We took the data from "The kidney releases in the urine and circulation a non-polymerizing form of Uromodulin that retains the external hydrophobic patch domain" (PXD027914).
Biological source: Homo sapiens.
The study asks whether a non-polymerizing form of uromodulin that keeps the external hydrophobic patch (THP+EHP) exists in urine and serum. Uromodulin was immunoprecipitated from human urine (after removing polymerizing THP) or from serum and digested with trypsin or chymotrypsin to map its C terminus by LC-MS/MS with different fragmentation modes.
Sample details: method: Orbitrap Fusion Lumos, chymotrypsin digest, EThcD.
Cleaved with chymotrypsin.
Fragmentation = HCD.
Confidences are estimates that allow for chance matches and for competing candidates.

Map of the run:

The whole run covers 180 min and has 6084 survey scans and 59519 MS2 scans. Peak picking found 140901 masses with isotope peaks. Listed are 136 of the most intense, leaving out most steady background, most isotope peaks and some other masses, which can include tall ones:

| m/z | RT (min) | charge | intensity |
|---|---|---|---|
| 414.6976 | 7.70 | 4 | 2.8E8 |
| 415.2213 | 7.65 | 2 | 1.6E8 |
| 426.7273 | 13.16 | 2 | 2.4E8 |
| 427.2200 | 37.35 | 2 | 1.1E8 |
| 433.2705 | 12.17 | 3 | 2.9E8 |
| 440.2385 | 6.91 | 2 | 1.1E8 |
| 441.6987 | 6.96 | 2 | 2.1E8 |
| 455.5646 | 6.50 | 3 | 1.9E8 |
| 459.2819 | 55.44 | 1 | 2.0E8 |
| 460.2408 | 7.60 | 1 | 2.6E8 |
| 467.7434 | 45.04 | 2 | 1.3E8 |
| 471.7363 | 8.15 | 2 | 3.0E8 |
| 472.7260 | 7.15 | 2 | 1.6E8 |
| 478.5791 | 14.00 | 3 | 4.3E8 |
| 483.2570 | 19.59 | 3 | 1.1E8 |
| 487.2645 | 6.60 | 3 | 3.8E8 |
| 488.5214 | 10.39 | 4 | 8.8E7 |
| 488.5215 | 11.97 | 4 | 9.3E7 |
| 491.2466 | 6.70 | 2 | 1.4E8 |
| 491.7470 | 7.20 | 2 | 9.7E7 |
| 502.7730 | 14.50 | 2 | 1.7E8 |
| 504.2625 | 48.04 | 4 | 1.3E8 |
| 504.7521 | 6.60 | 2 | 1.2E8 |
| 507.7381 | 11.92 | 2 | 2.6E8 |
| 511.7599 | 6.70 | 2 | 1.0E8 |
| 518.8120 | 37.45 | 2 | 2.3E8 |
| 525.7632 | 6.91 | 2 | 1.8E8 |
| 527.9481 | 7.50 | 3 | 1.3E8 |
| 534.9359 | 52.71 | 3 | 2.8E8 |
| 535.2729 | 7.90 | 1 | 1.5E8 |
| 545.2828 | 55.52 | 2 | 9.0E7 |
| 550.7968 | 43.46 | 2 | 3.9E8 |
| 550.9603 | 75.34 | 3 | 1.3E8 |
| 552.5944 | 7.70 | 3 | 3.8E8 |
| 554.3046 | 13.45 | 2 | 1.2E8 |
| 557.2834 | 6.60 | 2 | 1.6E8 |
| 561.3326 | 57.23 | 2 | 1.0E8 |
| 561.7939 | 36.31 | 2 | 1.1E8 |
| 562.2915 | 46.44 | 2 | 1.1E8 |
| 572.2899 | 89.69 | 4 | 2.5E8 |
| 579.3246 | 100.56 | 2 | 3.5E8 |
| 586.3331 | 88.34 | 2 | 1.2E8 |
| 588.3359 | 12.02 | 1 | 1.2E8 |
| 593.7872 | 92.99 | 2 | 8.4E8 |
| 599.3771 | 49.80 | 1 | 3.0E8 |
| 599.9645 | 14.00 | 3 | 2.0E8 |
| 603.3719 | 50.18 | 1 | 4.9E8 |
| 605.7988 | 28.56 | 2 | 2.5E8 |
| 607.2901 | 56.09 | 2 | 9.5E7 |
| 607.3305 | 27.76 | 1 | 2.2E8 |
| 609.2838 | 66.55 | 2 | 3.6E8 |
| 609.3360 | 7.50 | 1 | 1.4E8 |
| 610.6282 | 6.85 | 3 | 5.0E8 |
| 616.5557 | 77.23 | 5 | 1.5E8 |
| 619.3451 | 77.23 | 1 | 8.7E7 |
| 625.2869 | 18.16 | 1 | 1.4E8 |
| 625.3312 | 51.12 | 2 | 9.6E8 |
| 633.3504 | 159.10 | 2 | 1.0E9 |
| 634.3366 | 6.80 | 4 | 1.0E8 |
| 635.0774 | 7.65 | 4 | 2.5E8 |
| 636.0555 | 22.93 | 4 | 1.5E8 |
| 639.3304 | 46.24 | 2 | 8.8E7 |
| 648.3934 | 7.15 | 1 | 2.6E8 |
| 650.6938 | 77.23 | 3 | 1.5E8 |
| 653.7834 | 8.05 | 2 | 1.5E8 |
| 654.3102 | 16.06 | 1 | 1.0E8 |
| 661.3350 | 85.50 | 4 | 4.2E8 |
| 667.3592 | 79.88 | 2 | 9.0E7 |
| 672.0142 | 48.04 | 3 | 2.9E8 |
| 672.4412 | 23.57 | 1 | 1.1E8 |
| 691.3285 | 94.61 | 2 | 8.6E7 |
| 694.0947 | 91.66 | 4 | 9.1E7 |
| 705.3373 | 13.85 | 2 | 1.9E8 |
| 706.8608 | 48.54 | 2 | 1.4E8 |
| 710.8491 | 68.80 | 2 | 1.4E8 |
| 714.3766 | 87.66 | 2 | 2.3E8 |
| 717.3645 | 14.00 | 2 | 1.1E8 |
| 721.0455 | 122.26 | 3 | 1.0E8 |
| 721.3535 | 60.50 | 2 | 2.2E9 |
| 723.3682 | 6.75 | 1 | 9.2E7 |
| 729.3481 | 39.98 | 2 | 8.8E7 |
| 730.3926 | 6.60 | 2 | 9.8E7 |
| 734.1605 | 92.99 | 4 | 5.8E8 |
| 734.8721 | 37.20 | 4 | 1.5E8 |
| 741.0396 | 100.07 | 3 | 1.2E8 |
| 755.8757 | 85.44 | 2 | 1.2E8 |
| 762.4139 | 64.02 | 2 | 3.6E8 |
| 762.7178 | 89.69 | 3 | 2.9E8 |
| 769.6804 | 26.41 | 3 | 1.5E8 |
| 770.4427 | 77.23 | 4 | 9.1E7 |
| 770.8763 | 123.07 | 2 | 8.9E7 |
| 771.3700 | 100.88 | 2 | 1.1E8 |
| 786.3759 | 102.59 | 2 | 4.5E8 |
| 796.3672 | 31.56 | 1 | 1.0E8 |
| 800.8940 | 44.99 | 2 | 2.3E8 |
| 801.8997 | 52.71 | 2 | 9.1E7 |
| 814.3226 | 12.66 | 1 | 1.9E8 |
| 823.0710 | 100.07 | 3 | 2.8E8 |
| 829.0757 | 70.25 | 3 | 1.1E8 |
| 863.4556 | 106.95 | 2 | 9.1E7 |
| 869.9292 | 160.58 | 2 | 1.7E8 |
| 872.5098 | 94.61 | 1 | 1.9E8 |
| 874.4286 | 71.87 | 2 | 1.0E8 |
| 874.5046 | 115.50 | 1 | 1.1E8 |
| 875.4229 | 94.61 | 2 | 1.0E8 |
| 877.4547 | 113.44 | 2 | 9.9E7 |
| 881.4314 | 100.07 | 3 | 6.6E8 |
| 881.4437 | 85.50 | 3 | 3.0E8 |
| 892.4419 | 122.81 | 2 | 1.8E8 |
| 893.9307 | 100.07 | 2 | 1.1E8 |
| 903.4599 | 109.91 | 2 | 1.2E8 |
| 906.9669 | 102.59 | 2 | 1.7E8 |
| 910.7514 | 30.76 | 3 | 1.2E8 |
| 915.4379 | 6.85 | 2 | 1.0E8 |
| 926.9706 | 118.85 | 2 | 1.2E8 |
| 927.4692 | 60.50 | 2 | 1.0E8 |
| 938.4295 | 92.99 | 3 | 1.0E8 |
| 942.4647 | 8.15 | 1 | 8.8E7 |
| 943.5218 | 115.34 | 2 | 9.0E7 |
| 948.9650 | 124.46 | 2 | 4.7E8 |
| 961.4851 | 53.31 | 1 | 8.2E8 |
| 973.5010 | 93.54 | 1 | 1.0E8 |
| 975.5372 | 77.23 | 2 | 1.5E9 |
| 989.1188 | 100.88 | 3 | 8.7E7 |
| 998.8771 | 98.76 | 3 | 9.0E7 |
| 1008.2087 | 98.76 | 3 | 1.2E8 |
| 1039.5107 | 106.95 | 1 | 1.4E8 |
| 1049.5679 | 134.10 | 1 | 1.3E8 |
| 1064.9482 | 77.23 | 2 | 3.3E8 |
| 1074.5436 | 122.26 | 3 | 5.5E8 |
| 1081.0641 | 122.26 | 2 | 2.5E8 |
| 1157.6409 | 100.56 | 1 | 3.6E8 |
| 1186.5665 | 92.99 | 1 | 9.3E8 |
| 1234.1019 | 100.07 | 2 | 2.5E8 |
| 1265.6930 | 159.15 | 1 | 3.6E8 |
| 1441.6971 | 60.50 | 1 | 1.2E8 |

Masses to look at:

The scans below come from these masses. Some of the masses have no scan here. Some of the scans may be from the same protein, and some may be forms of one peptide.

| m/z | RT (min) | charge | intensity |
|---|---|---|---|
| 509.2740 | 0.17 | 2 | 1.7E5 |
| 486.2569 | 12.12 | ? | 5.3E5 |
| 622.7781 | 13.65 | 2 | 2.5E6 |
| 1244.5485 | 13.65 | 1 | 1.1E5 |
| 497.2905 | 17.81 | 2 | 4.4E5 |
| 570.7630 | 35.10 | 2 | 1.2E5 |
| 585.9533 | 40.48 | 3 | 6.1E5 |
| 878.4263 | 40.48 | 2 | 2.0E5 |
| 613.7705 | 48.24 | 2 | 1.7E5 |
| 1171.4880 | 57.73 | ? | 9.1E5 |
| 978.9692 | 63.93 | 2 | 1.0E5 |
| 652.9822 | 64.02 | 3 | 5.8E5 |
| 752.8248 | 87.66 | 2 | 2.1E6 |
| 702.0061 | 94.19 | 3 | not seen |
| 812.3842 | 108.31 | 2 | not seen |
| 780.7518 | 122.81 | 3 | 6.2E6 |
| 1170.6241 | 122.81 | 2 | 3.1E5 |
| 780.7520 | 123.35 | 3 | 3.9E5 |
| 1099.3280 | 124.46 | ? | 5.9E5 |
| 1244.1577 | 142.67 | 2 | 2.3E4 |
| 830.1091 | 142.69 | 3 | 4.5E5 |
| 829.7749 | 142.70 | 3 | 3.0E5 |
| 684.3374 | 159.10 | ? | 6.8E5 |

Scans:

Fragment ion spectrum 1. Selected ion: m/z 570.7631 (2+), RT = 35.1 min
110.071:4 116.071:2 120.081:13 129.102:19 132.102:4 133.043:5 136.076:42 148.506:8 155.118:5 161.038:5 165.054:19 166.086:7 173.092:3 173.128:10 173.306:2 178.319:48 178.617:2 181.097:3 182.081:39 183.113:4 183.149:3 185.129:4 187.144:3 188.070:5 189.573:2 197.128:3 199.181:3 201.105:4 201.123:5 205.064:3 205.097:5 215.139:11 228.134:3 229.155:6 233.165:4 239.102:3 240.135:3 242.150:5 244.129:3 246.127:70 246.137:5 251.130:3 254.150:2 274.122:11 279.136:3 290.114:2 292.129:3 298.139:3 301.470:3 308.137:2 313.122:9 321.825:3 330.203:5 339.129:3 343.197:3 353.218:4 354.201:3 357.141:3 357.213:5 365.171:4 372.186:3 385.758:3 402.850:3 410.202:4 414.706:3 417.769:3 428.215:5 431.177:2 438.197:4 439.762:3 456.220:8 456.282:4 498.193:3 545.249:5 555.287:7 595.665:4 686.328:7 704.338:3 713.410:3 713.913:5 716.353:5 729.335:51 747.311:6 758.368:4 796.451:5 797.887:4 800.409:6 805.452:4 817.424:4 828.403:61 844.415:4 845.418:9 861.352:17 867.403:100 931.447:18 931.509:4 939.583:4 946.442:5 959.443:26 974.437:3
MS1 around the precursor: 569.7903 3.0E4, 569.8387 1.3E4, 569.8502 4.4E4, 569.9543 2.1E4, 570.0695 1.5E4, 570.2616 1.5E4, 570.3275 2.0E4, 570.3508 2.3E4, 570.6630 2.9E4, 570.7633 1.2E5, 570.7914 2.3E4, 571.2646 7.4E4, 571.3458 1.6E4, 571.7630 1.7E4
Labelled peaks: 182.08 y1; 313.12 y2; 867.40 y7; 274.12 b2; 729.34 b6; 365.17 b6++; 828.40 b7; 414.71 b7++; 959.44 b8; 133.04 a1; 246.13 a2; 800.41 a7; 931.45 a8; 456.22 int. PRSD; 555.29 int. PRSDV; 686.33 int. PRSDVM; 136.08 immonium Y
Best match: C(+57.02)IPRSDVMY
Estimated probability: 0.95
Lower-ranked matches: -
Protein: Alpha-1-acid glycoprotein 2 (ORM2, P19652)

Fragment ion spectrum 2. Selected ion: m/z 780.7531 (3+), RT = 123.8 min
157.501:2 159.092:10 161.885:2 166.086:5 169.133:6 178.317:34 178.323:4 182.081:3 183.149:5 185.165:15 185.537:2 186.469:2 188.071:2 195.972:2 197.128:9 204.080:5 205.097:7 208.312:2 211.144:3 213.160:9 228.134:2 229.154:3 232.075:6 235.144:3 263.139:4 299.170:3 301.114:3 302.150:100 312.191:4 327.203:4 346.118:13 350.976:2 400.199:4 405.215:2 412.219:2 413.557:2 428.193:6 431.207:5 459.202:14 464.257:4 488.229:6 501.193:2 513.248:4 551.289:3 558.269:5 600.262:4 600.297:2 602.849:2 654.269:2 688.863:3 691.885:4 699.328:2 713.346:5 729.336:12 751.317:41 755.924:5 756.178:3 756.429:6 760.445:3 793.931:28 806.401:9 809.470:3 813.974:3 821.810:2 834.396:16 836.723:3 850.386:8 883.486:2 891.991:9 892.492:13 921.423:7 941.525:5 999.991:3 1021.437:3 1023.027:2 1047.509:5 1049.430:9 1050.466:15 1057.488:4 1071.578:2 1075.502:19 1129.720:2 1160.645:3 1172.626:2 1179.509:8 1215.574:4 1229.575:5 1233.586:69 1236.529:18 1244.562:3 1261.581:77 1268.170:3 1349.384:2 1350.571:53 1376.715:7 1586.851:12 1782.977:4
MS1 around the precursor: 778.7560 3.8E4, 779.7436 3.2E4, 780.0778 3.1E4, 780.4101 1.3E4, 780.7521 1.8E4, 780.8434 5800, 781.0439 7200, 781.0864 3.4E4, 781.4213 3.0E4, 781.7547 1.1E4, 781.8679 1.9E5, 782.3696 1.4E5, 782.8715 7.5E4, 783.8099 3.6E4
Labelled peaks: 205.10 y1; 760.45 y6; 1160.65 y10; 1376.72 y12; 688.86 y12++; 1586.85 y14; 793.93 y14++; 1782.98 y16; 891.99 y16++; 941.53 y17++; 232.08 b2; 346.12 b3; 459.20 b4; 558.27 b5; 883.49 y16-NH3++; 204.08 a2; 431.21 a4; 159.09 immonium W; 892.49 y16++ isotope
Best match: C(+57.02)ANLVPVPITN(+0.98)ATLDRITGKW
Estimated probability: 0.85
Lower-ranked matches: -
Protein: Alpha-1-acid glycoprotein 2 (ORM2, P19652) (or a close relative)

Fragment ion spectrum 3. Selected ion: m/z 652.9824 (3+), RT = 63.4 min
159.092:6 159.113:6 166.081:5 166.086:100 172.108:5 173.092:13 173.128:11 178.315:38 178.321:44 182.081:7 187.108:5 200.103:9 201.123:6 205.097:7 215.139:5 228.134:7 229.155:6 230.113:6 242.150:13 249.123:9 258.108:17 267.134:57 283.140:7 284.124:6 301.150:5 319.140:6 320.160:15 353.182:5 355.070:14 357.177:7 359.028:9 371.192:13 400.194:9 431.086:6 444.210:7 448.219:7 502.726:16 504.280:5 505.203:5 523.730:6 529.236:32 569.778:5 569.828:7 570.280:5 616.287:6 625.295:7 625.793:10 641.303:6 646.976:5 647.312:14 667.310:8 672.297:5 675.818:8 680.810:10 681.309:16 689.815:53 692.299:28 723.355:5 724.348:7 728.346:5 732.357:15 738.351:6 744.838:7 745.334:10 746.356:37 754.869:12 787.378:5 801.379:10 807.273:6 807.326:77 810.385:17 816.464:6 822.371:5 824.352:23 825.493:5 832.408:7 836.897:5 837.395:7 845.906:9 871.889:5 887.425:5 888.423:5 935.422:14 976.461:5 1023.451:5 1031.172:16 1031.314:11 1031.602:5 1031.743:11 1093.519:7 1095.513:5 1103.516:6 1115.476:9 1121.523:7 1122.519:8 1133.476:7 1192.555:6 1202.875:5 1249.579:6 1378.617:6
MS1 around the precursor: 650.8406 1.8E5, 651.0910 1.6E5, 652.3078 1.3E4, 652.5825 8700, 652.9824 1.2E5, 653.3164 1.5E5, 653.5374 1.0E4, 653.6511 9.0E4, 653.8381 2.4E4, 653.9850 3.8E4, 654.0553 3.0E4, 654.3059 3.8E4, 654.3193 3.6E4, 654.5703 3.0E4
Labelled peaks: 166.09 y1; 267.13 y2; 400.19 b3; 529.24 b4; 692.30 b5; 807.33 b6; 935.42 b7; 1121.52 b9; 1249.58 b10; 625.30 b10++; 1378.62 b11; 689.82 b11++; 746.36 b12++; 810.39 b13++; 845.91 b14++; 249.12 y2-H2O; 320.16 y3-H2O; 448.22 y4-H2O; 502.73 b8-H2O++; 1103.52 b9-H2O; 616.29 b10-H2O++; 680.81 b11-H2O++; 801.38 b13-H2O++; 836.90 b14-H2O++; 837.40 b14-NH3++; 887.43 b15-H2O++; 1093.52 a9; 646.98 p-H2O+++; 647.31 p-NH3+++; 159.11 int. SV-CO; 172.11 int. QA-CO; 173.09 int. AT; 187.11 int. SV; 200.10 int. QA; 228.13 int. VQ; 230.11 int. QE-CO; 242.15 int. IQ; 258.11 int. QE; 283.14 int. QAT-H2O; 301.15 int. QAT; 353.18 int. QEI-H2O; 357.18 int. VQE; 371.19 int. QEI; 444.21 int. SVQE; 625.79 b10++ isotope; 681.31 b11-H2O++ isotope; 1122.52 b9 isotope
Best match: RNEEYN(+0.98)KSVQEIQATF
Estimated probability: 0.99
Lower-ranked matches: -
Protein: Alpha-1-acid glycoprotein 2 (ORM2, P19652) (or a close relative)

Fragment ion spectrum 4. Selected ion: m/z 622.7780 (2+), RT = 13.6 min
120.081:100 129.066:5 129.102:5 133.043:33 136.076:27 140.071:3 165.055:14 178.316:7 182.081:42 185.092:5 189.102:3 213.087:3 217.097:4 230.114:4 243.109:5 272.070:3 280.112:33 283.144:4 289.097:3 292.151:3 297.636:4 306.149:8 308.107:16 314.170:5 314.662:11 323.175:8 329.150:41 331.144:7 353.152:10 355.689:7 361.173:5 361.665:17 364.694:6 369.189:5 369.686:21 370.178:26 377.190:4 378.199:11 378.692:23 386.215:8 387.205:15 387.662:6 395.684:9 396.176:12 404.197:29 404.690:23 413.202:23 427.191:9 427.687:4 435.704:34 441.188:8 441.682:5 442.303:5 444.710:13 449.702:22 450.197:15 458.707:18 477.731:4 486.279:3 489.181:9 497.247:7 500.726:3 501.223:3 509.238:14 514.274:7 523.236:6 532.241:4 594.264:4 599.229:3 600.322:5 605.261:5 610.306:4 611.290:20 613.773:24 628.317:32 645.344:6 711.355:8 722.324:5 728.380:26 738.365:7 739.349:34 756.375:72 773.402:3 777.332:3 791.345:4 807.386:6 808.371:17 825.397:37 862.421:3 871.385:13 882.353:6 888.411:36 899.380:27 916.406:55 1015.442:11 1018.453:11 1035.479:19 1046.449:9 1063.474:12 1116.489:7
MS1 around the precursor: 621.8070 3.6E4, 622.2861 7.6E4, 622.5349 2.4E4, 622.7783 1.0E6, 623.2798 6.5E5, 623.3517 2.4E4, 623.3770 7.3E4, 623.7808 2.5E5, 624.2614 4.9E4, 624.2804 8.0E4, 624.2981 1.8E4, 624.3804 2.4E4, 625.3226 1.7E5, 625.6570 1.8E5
Labelled peaks: 182.08 y1; 329.15 y2; 489.18 y3; 1015.44 y7; 1116.49 y8; 230.11 b2; 386.22 b3; 514.27 b4; 628.32 b5; 314.66 b5++; 756.38 b6; 378.69 b6++; 916.41 b7; 458.71 b7++; 1063.47 b8; 532.24 b8++; 599.23 y4-H2O; 213.09 b2-NH3; 369.19 b3-NH3; 497.25 b4-NH3; 610.31 b5-H2O; 611.29 b5-NH3; 306.15 b5-NH3++; 738.37 b6-H2O; 739.35 b6-NH3; 369.69 b6-H2O++; 370.18 b6-NH3++; 899.38 b7-NH3; 449.70 b7-H2O++; 450.20 b7-NH3++; 1046.45 b8-NH3; 523.24 b8-H2O++; 486.28 a4; 600.32 a5; 728.38 a6; 888.41 a7; 1035.48 a8; 613.77 p-H2O++; 243.11 int. QN; 280.11 int. C(+57.02)F-CO; 289.10 int. QC(+57.02); 308.11 int. C(+57.02)F; 120.08 immonium F; 133.04 immonium C(cam); 136.08 immonium Y
Best match: QTRQNQC(+57.02)FY
Estimated probability: 0.99
Lower-ranked matches: -
Protein: Alpha-1-acid glycoprotein 2 (ORM2, P19652)

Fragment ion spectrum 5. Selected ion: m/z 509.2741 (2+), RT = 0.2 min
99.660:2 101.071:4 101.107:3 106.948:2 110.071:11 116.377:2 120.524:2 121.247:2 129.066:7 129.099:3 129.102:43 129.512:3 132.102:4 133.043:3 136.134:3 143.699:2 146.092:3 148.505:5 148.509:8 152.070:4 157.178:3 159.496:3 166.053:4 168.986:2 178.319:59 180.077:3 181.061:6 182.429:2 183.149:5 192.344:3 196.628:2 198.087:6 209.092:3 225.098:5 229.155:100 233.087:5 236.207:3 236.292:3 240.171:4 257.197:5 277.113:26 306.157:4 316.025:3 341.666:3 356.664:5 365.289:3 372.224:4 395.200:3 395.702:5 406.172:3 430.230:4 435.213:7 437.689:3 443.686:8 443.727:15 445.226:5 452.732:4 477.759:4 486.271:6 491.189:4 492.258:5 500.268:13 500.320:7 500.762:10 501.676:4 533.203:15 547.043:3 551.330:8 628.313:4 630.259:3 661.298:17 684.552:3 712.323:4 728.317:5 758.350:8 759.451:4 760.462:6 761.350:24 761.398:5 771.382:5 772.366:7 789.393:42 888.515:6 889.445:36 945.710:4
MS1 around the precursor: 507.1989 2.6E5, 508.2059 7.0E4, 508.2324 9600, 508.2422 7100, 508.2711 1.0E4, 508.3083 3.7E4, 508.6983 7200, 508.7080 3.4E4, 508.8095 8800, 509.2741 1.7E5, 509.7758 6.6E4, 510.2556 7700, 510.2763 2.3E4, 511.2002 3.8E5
Labelled peaks: 132.10 y1; 229.16 y2; 761.35 y6; 889.45 y7; 445.23 y7++; 257.20 b2; 372.22 b3; 500.32 b4; 789.39 b6; 395.20 b6++; 443.73 b7++; 628.31 y5-H2O; 240.17 b2-NH3; 771.38 b6-H2O; 772.37 b6-NH3; 435.21 b7-NH3++; 101.11 a1; 761.40 a6; 500.27 p-H2O++; 500.76 p-NH3++; 533.20 int. DKC(+57.02)E; 133.04 immonium C(cam)
Best match: KKDKC(+57.02)EPL
Estimated probability: 0.95
Lower-ranked matches: -
Protein: Alpha-1-acid glycoprotein 2 (ORM2, P19652) (or a close relative)

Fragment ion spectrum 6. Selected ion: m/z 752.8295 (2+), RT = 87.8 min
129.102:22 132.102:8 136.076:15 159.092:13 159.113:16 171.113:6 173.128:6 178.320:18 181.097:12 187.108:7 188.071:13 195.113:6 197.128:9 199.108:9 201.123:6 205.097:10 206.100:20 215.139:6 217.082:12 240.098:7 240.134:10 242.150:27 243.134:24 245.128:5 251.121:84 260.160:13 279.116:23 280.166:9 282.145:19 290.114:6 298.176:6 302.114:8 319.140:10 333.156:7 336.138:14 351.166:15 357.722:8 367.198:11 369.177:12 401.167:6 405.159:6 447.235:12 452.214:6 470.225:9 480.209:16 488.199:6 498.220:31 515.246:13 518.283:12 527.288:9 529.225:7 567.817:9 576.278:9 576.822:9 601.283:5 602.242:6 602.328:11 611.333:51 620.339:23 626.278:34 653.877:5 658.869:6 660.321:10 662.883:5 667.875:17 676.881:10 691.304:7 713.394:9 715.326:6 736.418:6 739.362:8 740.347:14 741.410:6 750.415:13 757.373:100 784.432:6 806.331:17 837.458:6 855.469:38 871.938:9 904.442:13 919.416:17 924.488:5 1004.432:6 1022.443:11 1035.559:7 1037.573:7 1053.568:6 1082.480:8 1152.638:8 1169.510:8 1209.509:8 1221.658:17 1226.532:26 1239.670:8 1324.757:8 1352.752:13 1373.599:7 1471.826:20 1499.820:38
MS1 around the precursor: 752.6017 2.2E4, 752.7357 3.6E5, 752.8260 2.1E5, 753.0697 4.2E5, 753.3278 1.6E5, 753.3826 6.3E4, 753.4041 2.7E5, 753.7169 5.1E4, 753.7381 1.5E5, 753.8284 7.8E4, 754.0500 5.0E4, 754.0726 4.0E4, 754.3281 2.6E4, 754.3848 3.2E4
Labelled peaks: 205.10 y1; 319.14 y2; 447.24 y3; 576.28 y4; 691.30 y5; 806.33 y6; 919.42 y7; 1082.48 y8; 1169.51 y9; 1226.53 y10; 1373.60 y11; 279.12 b2; 336.14 b3; 302.11 y2-NH3; 1209.51 y10-NH3; 405.16 b4-H2O; 251.12 a2; 488.20 int. DDEK; 136.08 immonium Y; 159.09 immonium W
Best match: MFGSYLDDEKNW
Estimated probability: 0.90
Lower-ranked matches: -
Protein: Alpha-1-acid glycoprotein 2 (ORM2, P19652)

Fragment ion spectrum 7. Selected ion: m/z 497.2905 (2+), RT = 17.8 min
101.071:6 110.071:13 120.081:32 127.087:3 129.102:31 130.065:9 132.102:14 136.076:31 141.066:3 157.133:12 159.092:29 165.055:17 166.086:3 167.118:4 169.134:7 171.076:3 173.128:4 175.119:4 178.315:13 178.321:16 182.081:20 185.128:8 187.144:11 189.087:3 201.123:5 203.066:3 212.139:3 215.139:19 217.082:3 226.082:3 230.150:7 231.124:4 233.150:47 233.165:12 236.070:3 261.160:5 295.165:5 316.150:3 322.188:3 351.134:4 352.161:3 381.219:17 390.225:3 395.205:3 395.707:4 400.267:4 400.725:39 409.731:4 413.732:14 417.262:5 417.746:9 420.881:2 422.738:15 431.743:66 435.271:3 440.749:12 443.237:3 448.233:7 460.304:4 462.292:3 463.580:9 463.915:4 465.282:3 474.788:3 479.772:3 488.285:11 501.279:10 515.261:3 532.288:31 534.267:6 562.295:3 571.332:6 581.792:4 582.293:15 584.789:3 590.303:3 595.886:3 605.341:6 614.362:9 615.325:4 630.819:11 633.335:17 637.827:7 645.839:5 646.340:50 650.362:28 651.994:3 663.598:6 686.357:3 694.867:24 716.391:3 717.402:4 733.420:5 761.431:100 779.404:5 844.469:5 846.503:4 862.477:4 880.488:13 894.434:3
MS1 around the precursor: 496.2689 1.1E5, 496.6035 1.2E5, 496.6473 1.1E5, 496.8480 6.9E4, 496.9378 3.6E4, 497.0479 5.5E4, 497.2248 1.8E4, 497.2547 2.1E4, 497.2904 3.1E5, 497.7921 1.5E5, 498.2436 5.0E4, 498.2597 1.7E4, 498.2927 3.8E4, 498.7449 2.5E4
Labelled peaks: 132.10 y1; 233.15 y2; 462.29 y4; 733.42 y6; 846.50 y7; 261.16 b2; 417.26 b3; 532.29 b4; 633.34 b5; 761.43 b6; 381.22 b6++; 862.48 b7; 431.74 b7++; 215.14 y2-H2O; 716.39 y6-NH3; 515.26 b4-NH3; 615.33 b5-H2O; 844.47 b7-H2O; 422.74 b7-H2O++; 233.17 a2; 605.34 a5; 488.29 p-H2O++; 501.28 int. RDTK; 120.08 immonium F
Best match: FLRDTKTL
Estimated probability: 0.99
Lower-ranked matches: -
Protein: Alpha-1-acid glycoprotein 2 (ORM2, P19652)

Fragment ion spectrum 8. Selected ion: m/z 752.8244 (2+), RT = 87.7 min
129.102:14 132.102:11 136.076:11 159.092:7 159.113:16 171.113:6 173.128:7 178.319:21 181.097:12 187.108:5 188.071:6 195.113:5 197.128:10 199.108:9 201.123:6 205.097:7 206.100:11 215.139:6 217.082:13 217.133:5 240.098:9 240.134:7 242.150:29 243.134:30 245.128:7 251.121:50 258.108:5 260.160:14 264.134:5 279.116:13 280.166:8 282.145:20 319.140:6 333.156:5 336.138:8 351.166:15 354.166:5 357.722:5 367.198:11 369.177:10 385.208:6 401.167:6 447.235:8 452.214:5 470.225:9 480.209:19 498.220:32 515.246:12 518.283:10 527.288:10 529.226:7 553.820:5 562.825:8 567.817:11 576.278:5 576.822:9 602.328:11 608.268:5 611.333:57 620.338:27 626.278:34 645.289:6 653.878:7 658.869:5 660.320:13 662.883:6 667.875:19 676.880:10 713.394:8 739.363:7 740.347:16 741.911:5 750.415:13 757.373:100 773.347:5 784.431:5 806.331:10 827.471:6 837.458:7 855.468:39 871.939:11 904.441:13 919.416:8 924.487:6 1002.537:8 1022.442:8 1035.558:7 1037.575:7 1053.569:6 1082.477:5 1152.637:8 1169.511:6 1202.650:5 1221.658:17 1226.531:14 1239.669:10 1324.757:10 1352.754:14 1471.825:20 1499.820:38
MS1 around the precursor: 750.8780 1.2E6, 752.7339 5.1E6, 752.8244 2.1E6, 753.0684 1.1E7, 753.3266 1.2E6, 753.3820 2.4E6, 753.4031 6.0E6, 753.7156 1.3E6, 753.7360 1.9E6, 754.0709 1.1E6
Same precursor as scan 6 and at about the same time. The peaks in common include that scan's y2, y3, y4, y6, y7, y8, y9 and y10.
Labelled peaks: 205.10 y1; 319.14 y2; 447.24 y3; 576.28 y4; 806.33 y6; 919.42 y7; 1082.48 y8; 1169.51 y9; 1226.53 y10; 279.12 b2; 336.14 b3; 251.12 a2; 136.08 immonium Y; 159.09 immonium W
Best match: MFGSYLDDEKNW
Estimated probability: 0.90
Lower-ranked matches: -
Protein: Alpha-1-acid glycoprotein 2 (ORM2, P19652)

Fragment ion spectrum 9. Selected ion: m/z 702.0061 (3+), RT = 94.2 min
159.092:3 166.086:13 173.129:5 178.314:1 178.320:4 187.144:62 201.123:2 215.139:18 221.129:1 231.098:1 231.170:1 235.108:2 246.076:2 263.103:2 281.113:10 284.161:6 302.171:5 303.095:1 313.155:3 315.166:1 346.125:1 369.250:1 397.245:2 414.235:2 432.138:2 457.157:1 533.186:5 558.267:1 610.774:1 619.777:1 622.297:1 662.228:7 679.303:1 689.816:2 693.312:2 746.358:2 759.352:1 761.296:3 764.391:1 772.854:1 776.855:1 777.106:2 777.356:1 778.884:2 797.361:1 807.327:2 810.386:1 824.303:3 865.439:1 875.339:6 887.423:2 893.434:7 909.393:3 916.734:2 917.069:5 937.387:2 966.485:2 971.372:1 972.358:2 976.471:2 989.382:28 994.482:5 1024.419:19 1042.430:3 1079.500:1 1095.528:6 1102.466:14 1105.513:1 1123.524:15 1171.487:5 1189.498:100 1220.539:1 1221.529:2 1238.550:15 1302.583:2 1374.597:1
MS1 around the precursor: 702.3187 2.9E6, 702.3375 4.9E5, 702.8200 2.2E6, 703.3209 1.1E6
Labelled peaks: 166.09 y1; 313.16 y2; 807.33 b6; 689.82 b11++; 746.36 b12++; 810.39 b13++; 778.88 y13-H2O++; 887.42 b15-H2O++
Best match: RN(+0.98)EEYNKSVQEIQATFF
Estimated probability: 0.40
Lower-ranked matches: RNEEYN(+0.98)KSVQEIQATFF, probability 0.35
Too few site-determining ions to place the modification firmly.
Protein: Alpha-1-acid glycoprotein 2 (ORM2, P19652) (or a close relative), if the peptide is right

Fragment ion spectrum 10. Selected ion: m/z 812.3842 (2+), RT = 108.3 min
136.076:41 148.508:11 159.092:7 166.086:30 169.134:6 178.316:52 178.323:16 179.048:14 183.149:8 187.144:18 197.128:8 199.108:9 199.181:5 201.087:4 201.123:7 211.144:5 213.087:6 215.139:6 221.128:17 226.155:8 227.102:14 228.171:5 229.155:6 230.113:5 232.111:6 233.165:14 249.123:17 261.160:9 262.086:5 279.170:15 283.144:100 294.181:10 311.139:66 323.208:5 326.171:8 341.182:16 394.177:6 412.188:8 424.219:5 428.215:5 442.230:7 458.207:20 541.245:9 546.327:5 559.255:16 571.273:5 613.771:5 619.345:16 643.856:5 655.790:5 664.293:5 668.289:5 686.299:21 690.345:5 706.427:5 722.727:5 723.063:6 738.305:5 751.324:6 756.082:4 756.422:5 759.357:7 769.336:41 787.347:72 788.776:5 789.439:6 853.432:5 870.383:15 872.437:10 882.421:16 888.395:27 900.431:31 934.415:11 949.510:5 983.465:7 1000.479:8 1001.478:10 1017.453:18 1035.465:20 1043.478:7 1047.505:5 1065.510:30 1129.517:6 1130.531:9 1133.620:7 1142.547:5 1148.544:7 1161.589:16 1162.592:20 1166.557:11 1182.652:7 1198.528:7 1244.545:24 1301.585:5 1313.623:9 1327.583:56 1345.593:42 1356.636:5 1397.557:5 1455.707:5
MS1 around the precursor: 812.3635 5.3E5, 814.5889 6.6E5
Labelled peaks: 166.09 y1; 279.17 y2; 853.43 y7; 1065.51 y9; 1166.56 y10; 1313.62 y11; 311.14 b2; 458.21 b3; 559.26 b4; 1000.48 b8; 1129.52 b9; 1244.55 b10; 1345.59 b11; 261.16 y2-H2O; 1047.51 y9-H2O; 1148.54 y10-H2O; 541.25 b4-H2O; 613.77 b10-H2O++; 1327.58 b11-H2O; 664.29 b11-H2O++; 283.14 a2; 341.18 int. PN(+0.98)K; 394.18 int. YFT-H2O; 412.19 int. YFT; 442.23 int. TPN(+0.98)K; 571.27 int. PN(+0.98)KTE; 686.30 int. PN(+0.98)KTED; 136.08 immonium Y
Best match: FYFTPN(+0.98)KTEDTIF
Estimated probability: 0.98
Lower-ranked matches: -
Protein: Alpha-1-acid glycoprotein 2 (ORM2, P19652) (or a close relative)

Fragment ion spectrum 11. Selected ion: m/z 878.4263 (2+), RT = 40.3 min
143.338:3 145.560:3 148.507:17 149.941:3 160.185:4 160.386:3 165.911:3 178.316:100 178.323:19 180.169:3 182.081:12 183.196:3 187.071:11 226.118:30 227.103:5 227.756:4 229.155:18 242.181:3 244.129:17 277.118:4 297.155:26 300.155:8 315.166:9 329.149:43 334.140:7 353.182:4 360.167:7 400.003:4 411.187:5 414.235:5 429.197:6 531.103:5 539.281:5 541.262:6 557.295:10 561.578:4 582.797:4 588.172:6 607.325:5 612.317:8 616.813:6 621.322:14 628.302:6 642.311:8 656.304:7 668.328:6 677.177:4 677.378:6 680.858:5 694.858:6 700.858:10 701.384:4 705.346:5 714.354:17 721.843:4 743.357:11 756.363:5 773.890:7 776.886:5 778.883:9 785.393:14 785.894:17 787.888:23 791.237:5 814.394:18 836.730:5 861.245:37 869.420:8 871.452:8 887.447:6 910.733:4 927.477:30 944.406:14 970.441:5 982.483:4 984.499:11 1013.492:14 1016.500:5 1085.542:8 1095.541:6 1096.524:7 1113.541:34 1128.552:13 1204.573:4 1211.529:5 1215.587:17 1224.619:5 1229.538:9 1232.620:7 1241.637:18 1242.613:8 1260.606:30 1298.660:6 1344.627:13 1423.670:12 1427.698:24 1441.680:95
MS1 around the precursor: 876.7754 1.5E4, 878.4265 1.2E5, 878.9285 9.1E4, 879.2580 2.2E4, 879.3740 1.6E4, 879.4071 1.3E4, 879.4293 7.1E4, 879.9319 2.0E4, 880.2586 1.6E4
Labelled peaks: 182.08 y1; 329.15 y2; 628.30 y5; 756.36 y6; 1013.49 y8; 1215.59 y10; 1344.63 y11; 1441.68 y12; 785.39 y13++; 187.07 b2; 315.17 b3; 541.26 b5; 642.31 b6; 743.36 b7; 871.45 b8; 1128.55 b10; 1241.64 b11; 621.32 b11++; 1298.66 b12; 1427.70 b13; 714.35 b13++; 787.89 b14++; 1096.52 y9-H2O; 1423.67 y12-H2O; 776.89 y13-NH3++; 297.16 b3-H2O; 982.48 b9-H2O; 1224.62 b11-NH3; 612.32 b11-H2O++; 705.35 b13-H2O++; 778.88 b14-H2O++; 869.42 p-H2O++; 227.10 int. PE; 244.13 int. DK; 277.12 int. EF; 300.16 int. LGE; 334.14 int. GEF; 429.20 int. PETT; 557.30 int. PETTK; 785.89 y13++ isotope
Best match: ADKPETTKEQLGEFY
Estimated probability: 0.99
Lower-ranked matches: -
Protein: Alpha-1-acid glycoprotein 2 (ORM2, P19652) (or a close relative)

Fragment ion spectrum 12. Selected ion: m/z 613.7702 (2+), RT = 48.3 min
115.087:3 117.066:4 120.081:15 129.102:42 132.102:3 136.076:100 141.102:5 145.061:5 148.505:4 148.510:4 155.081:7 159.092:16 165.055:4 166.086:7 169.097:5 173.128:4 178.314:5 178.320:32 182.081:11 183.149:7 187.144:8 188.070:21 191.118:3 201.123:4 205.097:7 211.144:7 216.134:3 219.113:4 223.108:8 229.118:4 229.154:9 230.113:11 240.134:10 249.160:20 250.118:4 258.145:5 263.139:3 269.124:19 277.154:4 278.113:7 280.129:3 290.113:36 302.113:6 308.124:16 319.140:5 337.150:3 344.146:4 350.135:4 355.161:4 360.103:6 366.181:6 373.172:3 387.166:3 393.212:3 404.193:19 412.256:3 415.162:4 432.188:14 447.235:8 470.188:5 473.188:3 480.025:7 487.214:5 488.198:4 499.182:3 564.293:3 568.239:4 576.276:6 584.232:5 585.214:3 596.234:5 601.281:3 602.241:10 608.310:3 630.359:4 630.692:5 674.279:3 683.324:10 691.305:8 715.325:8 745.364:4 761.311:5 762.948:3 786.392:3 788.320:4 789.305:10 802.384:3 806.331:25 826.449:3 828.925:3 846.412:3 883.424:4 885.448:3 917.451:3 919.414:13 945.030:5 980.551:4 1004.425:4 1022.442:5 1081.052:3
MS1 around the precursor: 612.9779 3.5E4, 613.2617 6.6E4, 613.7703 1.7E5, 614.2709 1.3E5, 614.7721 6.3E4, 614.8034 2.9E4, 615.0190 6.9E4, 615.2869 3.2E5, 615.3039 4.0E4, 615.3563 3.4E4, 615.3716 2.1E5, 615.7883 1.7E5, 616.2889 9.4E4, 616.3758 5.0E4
Against scan 8, this peptide measures about 278.11 Da lighter. The peaks in common include scan 8's y1, y2, y3, y4, y6 and y7.
Labelled peaks: 205.10 y1; 319.14 y2; 447.24 y3; 576.28 y4; 691.31 y5; 806.33 y6; 919.41 y7; 145.06 b2; 308.12 b3; 1022.44 b9; 302.11 y2-NH3; 674.28 y5-NH3; 337.15 y5-H2O++; 788.32 y6-H2O; 789.31 y6-NH3; 290.11 b3-H2O; 1004.43 b9-H2O; 117.07 a2; 280.13 a3; 344.15 int. LDD; 355.16 int. DEK-H2O; 360.10 int. DDE; 373.17 int. DEK; 473.19 int. LDDE; 487.21 int. DEKN; 488.20 int. DDEK; 136.08 immonium Y; 159.09 immonium W
Best match: GSYLDDEKNW
Estimated probability: 0.99
Lower-ranked matches: -
Protein: Alpha-1-acid glycoprotein 2 (ORM2, P19652)

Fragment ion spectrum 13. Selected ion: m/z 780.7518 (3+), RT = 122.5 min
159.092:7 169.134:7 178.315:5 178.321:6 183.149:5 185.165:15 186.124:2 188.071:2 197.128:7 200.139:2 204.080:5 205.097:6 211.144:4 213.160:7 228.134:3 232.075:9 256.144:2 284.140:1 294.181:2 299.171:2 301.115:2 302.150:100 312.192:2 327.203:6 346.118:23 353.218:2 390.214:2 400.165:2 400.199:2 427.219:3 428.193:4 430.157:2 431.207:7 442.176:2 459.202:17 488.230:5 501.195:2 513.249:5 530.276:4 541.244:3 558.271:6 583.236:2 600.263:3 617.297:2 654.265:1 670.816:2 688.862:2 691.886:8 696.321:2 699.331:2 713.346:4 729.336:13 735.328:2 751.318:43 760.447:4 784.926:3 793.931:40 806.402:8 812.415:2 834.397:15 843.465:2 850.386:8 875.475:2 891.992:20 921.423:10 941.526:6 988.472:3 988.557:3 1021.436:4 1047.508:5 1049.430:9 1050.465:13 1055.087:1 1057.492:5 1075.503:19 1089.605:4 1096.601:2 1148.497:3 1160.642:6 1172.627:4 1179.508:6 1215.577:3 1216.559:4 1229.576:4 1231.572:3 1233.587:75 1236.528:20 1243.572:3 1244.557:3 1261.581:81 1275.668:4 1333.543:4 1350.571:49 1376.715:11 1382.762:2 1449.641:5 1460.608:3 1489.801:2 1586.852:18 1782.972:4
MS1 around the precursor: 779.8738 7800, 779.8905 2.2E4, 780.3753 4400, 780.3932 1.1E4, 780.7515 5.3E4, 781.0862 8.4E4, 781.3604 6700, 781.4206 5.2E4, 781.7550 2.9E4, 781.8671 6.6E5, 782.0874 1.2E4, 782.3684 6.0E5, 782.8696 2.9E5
Same precursor as scan 2. Shared peaks include that scan's y10, y12, y12++, y14, y14++, y16, y16++ and y17++.
Labelled peaks: 205.10 y1; 390.21 y3; 760.45 y6; 875.48 y7; 988.56 y8; 1089.61 y9; 1160.64 y10; 1275.67 y11; 1376.72 y12; 688.86 y12++; 1489.80 y13; 1586.85 y14; 793.93 y14++; 843.47 y15++; 1782.97 y16; 891.99 y16++; 941.53 y17++; 1055.09 y19++; 232.08 b2; 346.12 b3; 459.20 b4; 558.27 b5; 784.93 y14-H2O++; 442.18 b4-NH3; 541.24 b5-NH3; 204.08 a2; 431.21 a4; 530.28 a5; 294.18 int. PVP; 299.17 int. ANL; 312.19 int. PIT; 327.20 int. NLV; 427.22 int. PITN(+0.98); 159.09 immonium W
Best match: C(+57.02)ANLVPVPITN(+0.98)ATLDRITGKW
Estimated probability: 0.99
Lower-ranked matches: -
Protein: Alpha-1-acid glycoprotein 2 (ORM2, P19652) (or a close relative)

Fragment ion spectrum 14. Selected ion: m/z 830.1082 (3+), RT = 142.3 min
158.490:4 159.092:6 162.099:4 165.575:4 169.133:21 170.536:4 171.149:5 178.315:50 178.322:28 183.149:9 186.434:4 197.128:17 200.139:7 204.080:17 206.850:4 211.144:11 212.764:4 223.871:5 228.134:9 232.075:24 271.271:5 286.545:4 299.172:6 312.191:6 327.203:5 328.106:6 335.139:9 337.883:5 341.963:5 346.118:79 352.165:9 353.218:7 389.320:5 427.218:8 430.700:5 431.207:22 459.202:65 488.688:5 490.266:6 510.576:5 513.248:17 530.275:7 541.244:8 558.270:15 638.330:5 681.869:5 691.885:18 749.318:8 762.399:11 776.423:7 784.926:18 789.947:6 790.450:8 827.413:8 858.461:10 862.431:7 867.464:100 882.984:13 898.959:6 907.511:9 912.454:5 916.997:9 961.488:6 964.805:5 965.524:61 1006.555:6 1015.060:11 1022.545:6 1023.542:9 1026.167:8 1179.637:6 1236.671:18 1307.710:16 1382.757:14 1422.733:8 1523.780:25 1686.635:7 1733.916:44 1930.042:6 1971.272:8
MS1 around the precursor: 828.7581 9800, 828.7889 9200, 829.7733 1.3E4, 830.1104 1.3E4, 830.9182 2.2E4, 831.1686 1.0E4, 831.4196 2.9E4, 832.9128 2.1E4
Labelled peaks: 352.17 y2; 638.33 y5; 907.51 y7; 1022.55 y8; 1236.67 y10; 1307.71 y11; 1422.73 y12; 1523.78 y13; 762.40 y13++; 1733.92 y15; 867.46 y15++; 917.00 y16++; 1930.04 y17; 965.52 y17++; 1015.06 y18++; 232.08 b2; 346.12 b3; 459.20 b4; 558.27 b5; 858.46 y15-H2O++; 1006.56 y18-NH3++; 328.11 b3-H2O; 541.24 b5-NH3; 204.08 a2; 431.21 a4; 530.28 a5; 169.13 int. VP-CO; 183.15 int. PI-CO; 197.13 int. VP; 200.14 int. NL-CO; 211.14 int. PI; 228.13 int. NL; 299.17 int. ANL; 312.19 int. PIT; 327.20 int. NLV; 427.22 int. PITN(+0.98); 159.09 immonium W; 1023.54 y8 isotope
Best match: C(+57.02)ANLVPVPITN(+0.98)ATLDRITGKWF picked at isotope +1
Estimated probability: 0.90
Lower-ranked matches: -
Protein: Alpha-1-acid glycoprotein 2 (ORM2, P19652) (or a close relative)

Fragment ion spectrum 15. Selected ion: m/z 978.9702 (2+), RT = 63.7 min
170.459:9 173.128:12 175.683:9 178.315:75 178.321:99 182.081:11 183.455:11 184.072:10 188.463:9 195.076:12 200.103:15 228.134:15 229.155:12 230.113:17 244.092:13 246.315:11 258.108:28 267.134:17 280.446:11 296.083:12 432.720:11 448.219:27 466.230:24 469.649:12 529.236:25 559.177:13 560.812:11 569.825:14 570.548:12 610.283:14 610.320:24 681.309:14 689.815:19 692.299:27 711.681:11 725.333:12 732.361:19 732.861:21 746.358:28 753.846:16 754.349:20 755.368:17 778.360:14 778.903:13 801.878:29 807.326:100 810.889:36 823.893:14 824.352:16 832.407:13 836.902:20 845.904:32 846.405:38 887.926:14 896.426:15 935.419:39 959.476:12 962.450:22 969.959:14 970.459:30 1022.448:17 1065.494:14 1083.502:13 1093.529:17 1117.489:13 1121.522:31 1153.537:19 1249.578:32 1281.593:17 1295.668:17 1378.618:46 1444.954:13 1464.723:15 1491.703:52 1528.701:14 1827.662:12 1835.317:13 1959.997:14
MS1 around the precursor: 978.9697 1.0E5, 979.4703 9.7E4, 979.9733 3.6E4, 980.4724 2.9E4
Same neutral mass as scan 3, in a different charge state and at about the same time. The peaks in common include that scan's b7, b9, b10, b11, b11++, b12++, b14++ and y2.
Labelled peaks: 267.13 y2; 466.23 y4; 529.24 b4; 692.30 b5; 807.33 b6; 935.42 b7; 1022.45 b8; 1121.52 b9; 1249.58 b10; 1378.62 b11; 689.82 b11++; 1491.70 b12; 746.36 b12++; 845.90 b14++; 896.43 b15++; 448.22 y4-H2O; 801.88 b13-NH3++; 836.90 b14-H2O++; 1093.53 a9; 969.96 p-H2O++; 970.46 p-NH3++; 846.41 b14++ isotope
Best match: RNEEYN(+0.98)KSVQEIQATF
Estimated probability: 0.99
Lower-ranked matches: -
Protein: Alpha-1-acid glycoprotein 2 (ORM2, P19652) (or a close relative)

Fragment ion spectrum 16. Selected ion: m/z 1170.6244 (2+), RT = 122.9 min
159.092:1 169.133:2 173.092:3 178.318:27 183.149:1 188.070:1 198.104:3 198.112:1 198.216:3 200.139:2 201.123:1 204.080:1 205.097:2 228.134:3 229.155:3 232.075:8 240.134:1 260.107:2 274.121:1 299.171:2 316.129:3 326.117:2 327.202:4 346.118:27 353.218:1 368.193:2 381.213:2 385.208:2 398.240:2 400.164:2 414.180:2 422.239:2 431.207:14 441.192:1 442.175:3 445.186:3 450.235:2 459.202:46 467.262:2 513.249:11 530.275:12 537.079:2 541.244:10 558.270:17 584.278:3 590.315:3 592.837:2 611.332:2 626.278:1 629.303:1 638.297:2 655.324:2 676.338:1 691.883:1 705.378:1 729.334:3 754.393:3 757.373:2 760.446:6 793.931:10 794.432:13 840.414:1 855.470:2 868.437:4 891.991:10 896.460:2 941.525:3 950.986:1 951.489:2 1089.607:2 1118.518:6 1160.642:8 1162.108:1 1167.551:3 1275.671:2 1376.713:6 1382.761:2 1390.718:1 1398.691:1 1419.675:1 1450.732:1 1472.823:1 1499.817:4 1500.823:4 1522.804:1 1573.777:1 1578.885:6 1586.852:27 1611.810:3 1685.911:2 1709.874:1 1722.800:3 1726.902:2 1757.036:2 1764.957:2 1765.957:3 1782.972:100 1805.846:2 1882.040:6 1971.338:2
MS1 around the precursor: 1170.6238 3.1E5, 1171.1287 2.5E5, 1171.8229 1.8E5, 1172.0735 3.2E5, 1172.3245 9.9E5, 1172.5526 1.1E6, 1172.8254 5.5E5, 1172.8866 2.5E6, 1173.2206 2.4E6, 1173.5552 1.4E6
Same neutral mass as scan 13, in a different charge state and at about the same time. Shared peaks include that scan's y10, y11, y12, y14, y14++, y16, y16++ and y17++.
Labelled peaks: 205.10 y1; 760.45 y6; 1089.61 y9; 1160.64 y10; 1275.67 y11; 1376.71 y12; 1586.85 y14; 793.93 y14++; 1685.91 y15; 1782.97 y16; 891.99 y16++; 1882.04 y17; 941.53 y17++; 232.08 b2; 346.12 b3; 459.20 b4; 558.27 b5; 655.32 b6; 754.39 b7; 1764.96 y16-H2O; 1765.96 y16-NH3; 441.19 b4-H2O; 442.18 b4-NH3; 541.24 b5-NH3; 638.30 b6-NH3; 204.08 a2; 431.21 a4; 530.28 a5; 1162.11 p-NH3++; 173.09 int. AT; 200.14 int. NL-CO; 228.13 int. NL; 299.17 int. ANL; 327.20 int. NLV; 398.24 int. ANLV; 159.09 immonium W; 794.43 y14++ isotope
Best match: C(+57.02)ANLVPVPITN(+0.98)ATLDRITGKW
Estimated probability: 0.99
Lower-ranked matches: -
Protein: Alpha-1-acid glycoprotein 2 (ORM2, P19652) (or a close relative)

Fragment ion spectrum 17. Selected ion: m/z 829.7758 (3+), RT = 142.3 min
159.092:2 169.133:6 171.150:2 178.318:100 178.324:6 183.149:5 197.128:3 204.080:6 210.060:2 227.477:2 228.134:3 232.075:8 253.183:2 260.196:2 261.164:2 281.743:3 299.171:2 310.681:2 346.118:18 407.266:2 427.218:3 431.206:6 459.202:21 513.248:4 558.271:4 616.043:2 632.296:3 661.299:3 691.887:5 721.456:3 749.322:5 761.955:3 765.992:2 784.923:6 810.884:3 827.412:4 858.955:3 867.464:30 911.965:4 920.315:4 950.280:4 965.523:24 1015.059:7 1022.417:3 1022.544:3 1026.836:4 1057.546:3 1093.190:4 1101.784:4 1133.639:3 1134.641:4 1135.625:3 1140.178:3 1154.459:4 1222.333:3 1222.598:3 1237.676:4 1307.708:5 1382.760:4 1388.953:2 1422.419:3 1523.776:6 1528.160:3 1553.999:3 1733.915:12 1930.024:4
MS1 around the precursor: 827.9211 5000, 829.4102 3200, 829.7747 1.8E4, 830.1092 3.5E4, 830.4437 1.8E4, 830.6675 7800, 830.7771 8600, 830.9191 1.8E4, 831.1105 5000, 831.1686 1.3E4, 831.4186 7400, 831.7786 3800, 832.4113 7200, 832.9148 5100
Compared with scan 2, the neutral mass is about 147.07 Da heavier. Shared peaks include that scan's b2, b3, b4 and b5. Shifted by that mass, divided by the ion's charge: scan 2's y10 to 1307.71 (y11 here), y12 to 1523.78 (y13 here), y14 to 1733.92 (y15 here), y14++ to 867.46 (y15++ here), y16++ to 965.52 (y17++ here).
Labelled peaks: 1022.54 y8; 1135.63 y9; 1307.71 y11; 1523.78 y13; 1733.92 y15; 867.46 y15++; 965.52 y17++; 1015.06 y18++; 232.08 b2; 346.12 b3; 459.20 b4; 558.27 b5; 858.96 y15-NH3++; 204.08 a2; 431.21 a4; 299.17 int. ANL; 407.27 int. PVPI; 427.22 int. PITN(+0.98); 159.09 immonium W
Best match: C(+57.02)ANLVPVPITN(+0.98)ATLDRITGKWF
Estimated probability: 0.90
Lower-ranked matches: -
Protein: Alpha-1-acid glycoprotein 2 (ORM2, P19652) (or a close relative)

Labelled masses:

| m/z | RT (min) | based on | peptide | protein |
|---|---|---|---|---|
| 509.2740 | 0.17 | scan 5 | KKDKC(+57.02)EPL | ORM2 (or a close relative) |
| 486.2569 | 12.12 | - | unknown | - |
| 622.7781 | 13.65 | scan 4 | QTRQNQC(+57.02)FY | ORM2 |
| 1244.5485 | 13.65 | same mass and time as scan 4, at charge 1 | QTRQNQC(+57.02)FY | ORM2 |
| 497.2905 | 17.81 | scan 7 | FLRDTKTL | ORM2 |
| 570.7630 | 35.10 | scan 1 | C(+57.02)IPRSDVMY | ORM2 |
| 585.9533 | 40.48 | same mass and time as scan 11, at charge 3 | ADKPETTKEQLGEFY | ORM2 (or a close relative) |
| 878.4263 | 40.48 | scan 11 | ADKPETTKEQLGEFY | ORM2 (or a close relative) |
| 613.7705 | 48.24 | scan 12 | GSYLDDEKNW | ORM2 |
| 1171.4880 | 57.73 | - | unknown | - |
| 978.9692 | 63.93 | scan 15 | RNEEYN(+0.98)KSVQEIQATF | ORM2 (or a close relative) |
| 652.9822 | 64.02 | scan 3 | RNEEYN(+0.98)KSVQEIQATF | ORM2 (or a close relative) |
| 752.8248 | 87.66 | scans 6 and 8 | MFGSYLDDEKNW | ORM2 |
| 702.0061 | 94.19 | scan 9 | RN(+0.98)EEYNKSVQEIQATFF (only a guess) | ORM2 (or a close relative), if the peptide is right |
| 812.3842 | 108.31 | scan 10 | FYFTPN(+0.98)KTEDTIF | ORM2 (or a close relative) |
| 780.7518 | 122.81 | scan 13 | C(+57.02)ANLVPVPITN(+0.98)ATLDRITGKW | ORM2 (or a close relative) |
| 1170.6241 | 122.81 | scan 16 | C(+57.02)ANLVPVPITN(+0.98)ATLDRITGKW | ORM2 (or a close relative) |
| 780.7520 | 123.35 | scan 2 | C(+57.02)ANLVPVPITN(+0.98)ATLDRITGKW | ORM2 (or a close relative) |
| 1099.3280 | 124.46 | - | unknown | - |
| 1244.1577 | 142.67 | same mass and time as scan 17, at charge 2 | C(+57.02)ANLVPVPITN(+0.98)ATLDRITGKWF | ORM2 (or a close relative) |
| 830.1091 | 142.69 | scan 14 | C(+57.02)ANLVPVPITN(+0.98)ATLDRITGKWF picked at isotope +1 | ORM2 (or a close relative) |
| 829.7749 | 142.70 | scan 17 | C(+57.02)ANLVPVPITN(+0.98)ATLDRITGKWF | ORM2 (or a close relative) |
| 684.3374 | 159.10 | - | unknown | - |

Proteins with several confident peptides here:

- Scans 1, 2, 3, 4, 5, 6, 7, 8, 10, 11, 12, 13, 14, 15, 16 and 17: 11 peptides of Alpha-1-acid glycoprotein 2 (ORM2, P19652). These scans cover residues 23-44, 51-79, 84-92, 121-140, 146-160, 167-175 and 179-186 of its 201 residues. 6 of the peptides could also come from a close relative. Scan 9 may belong here too.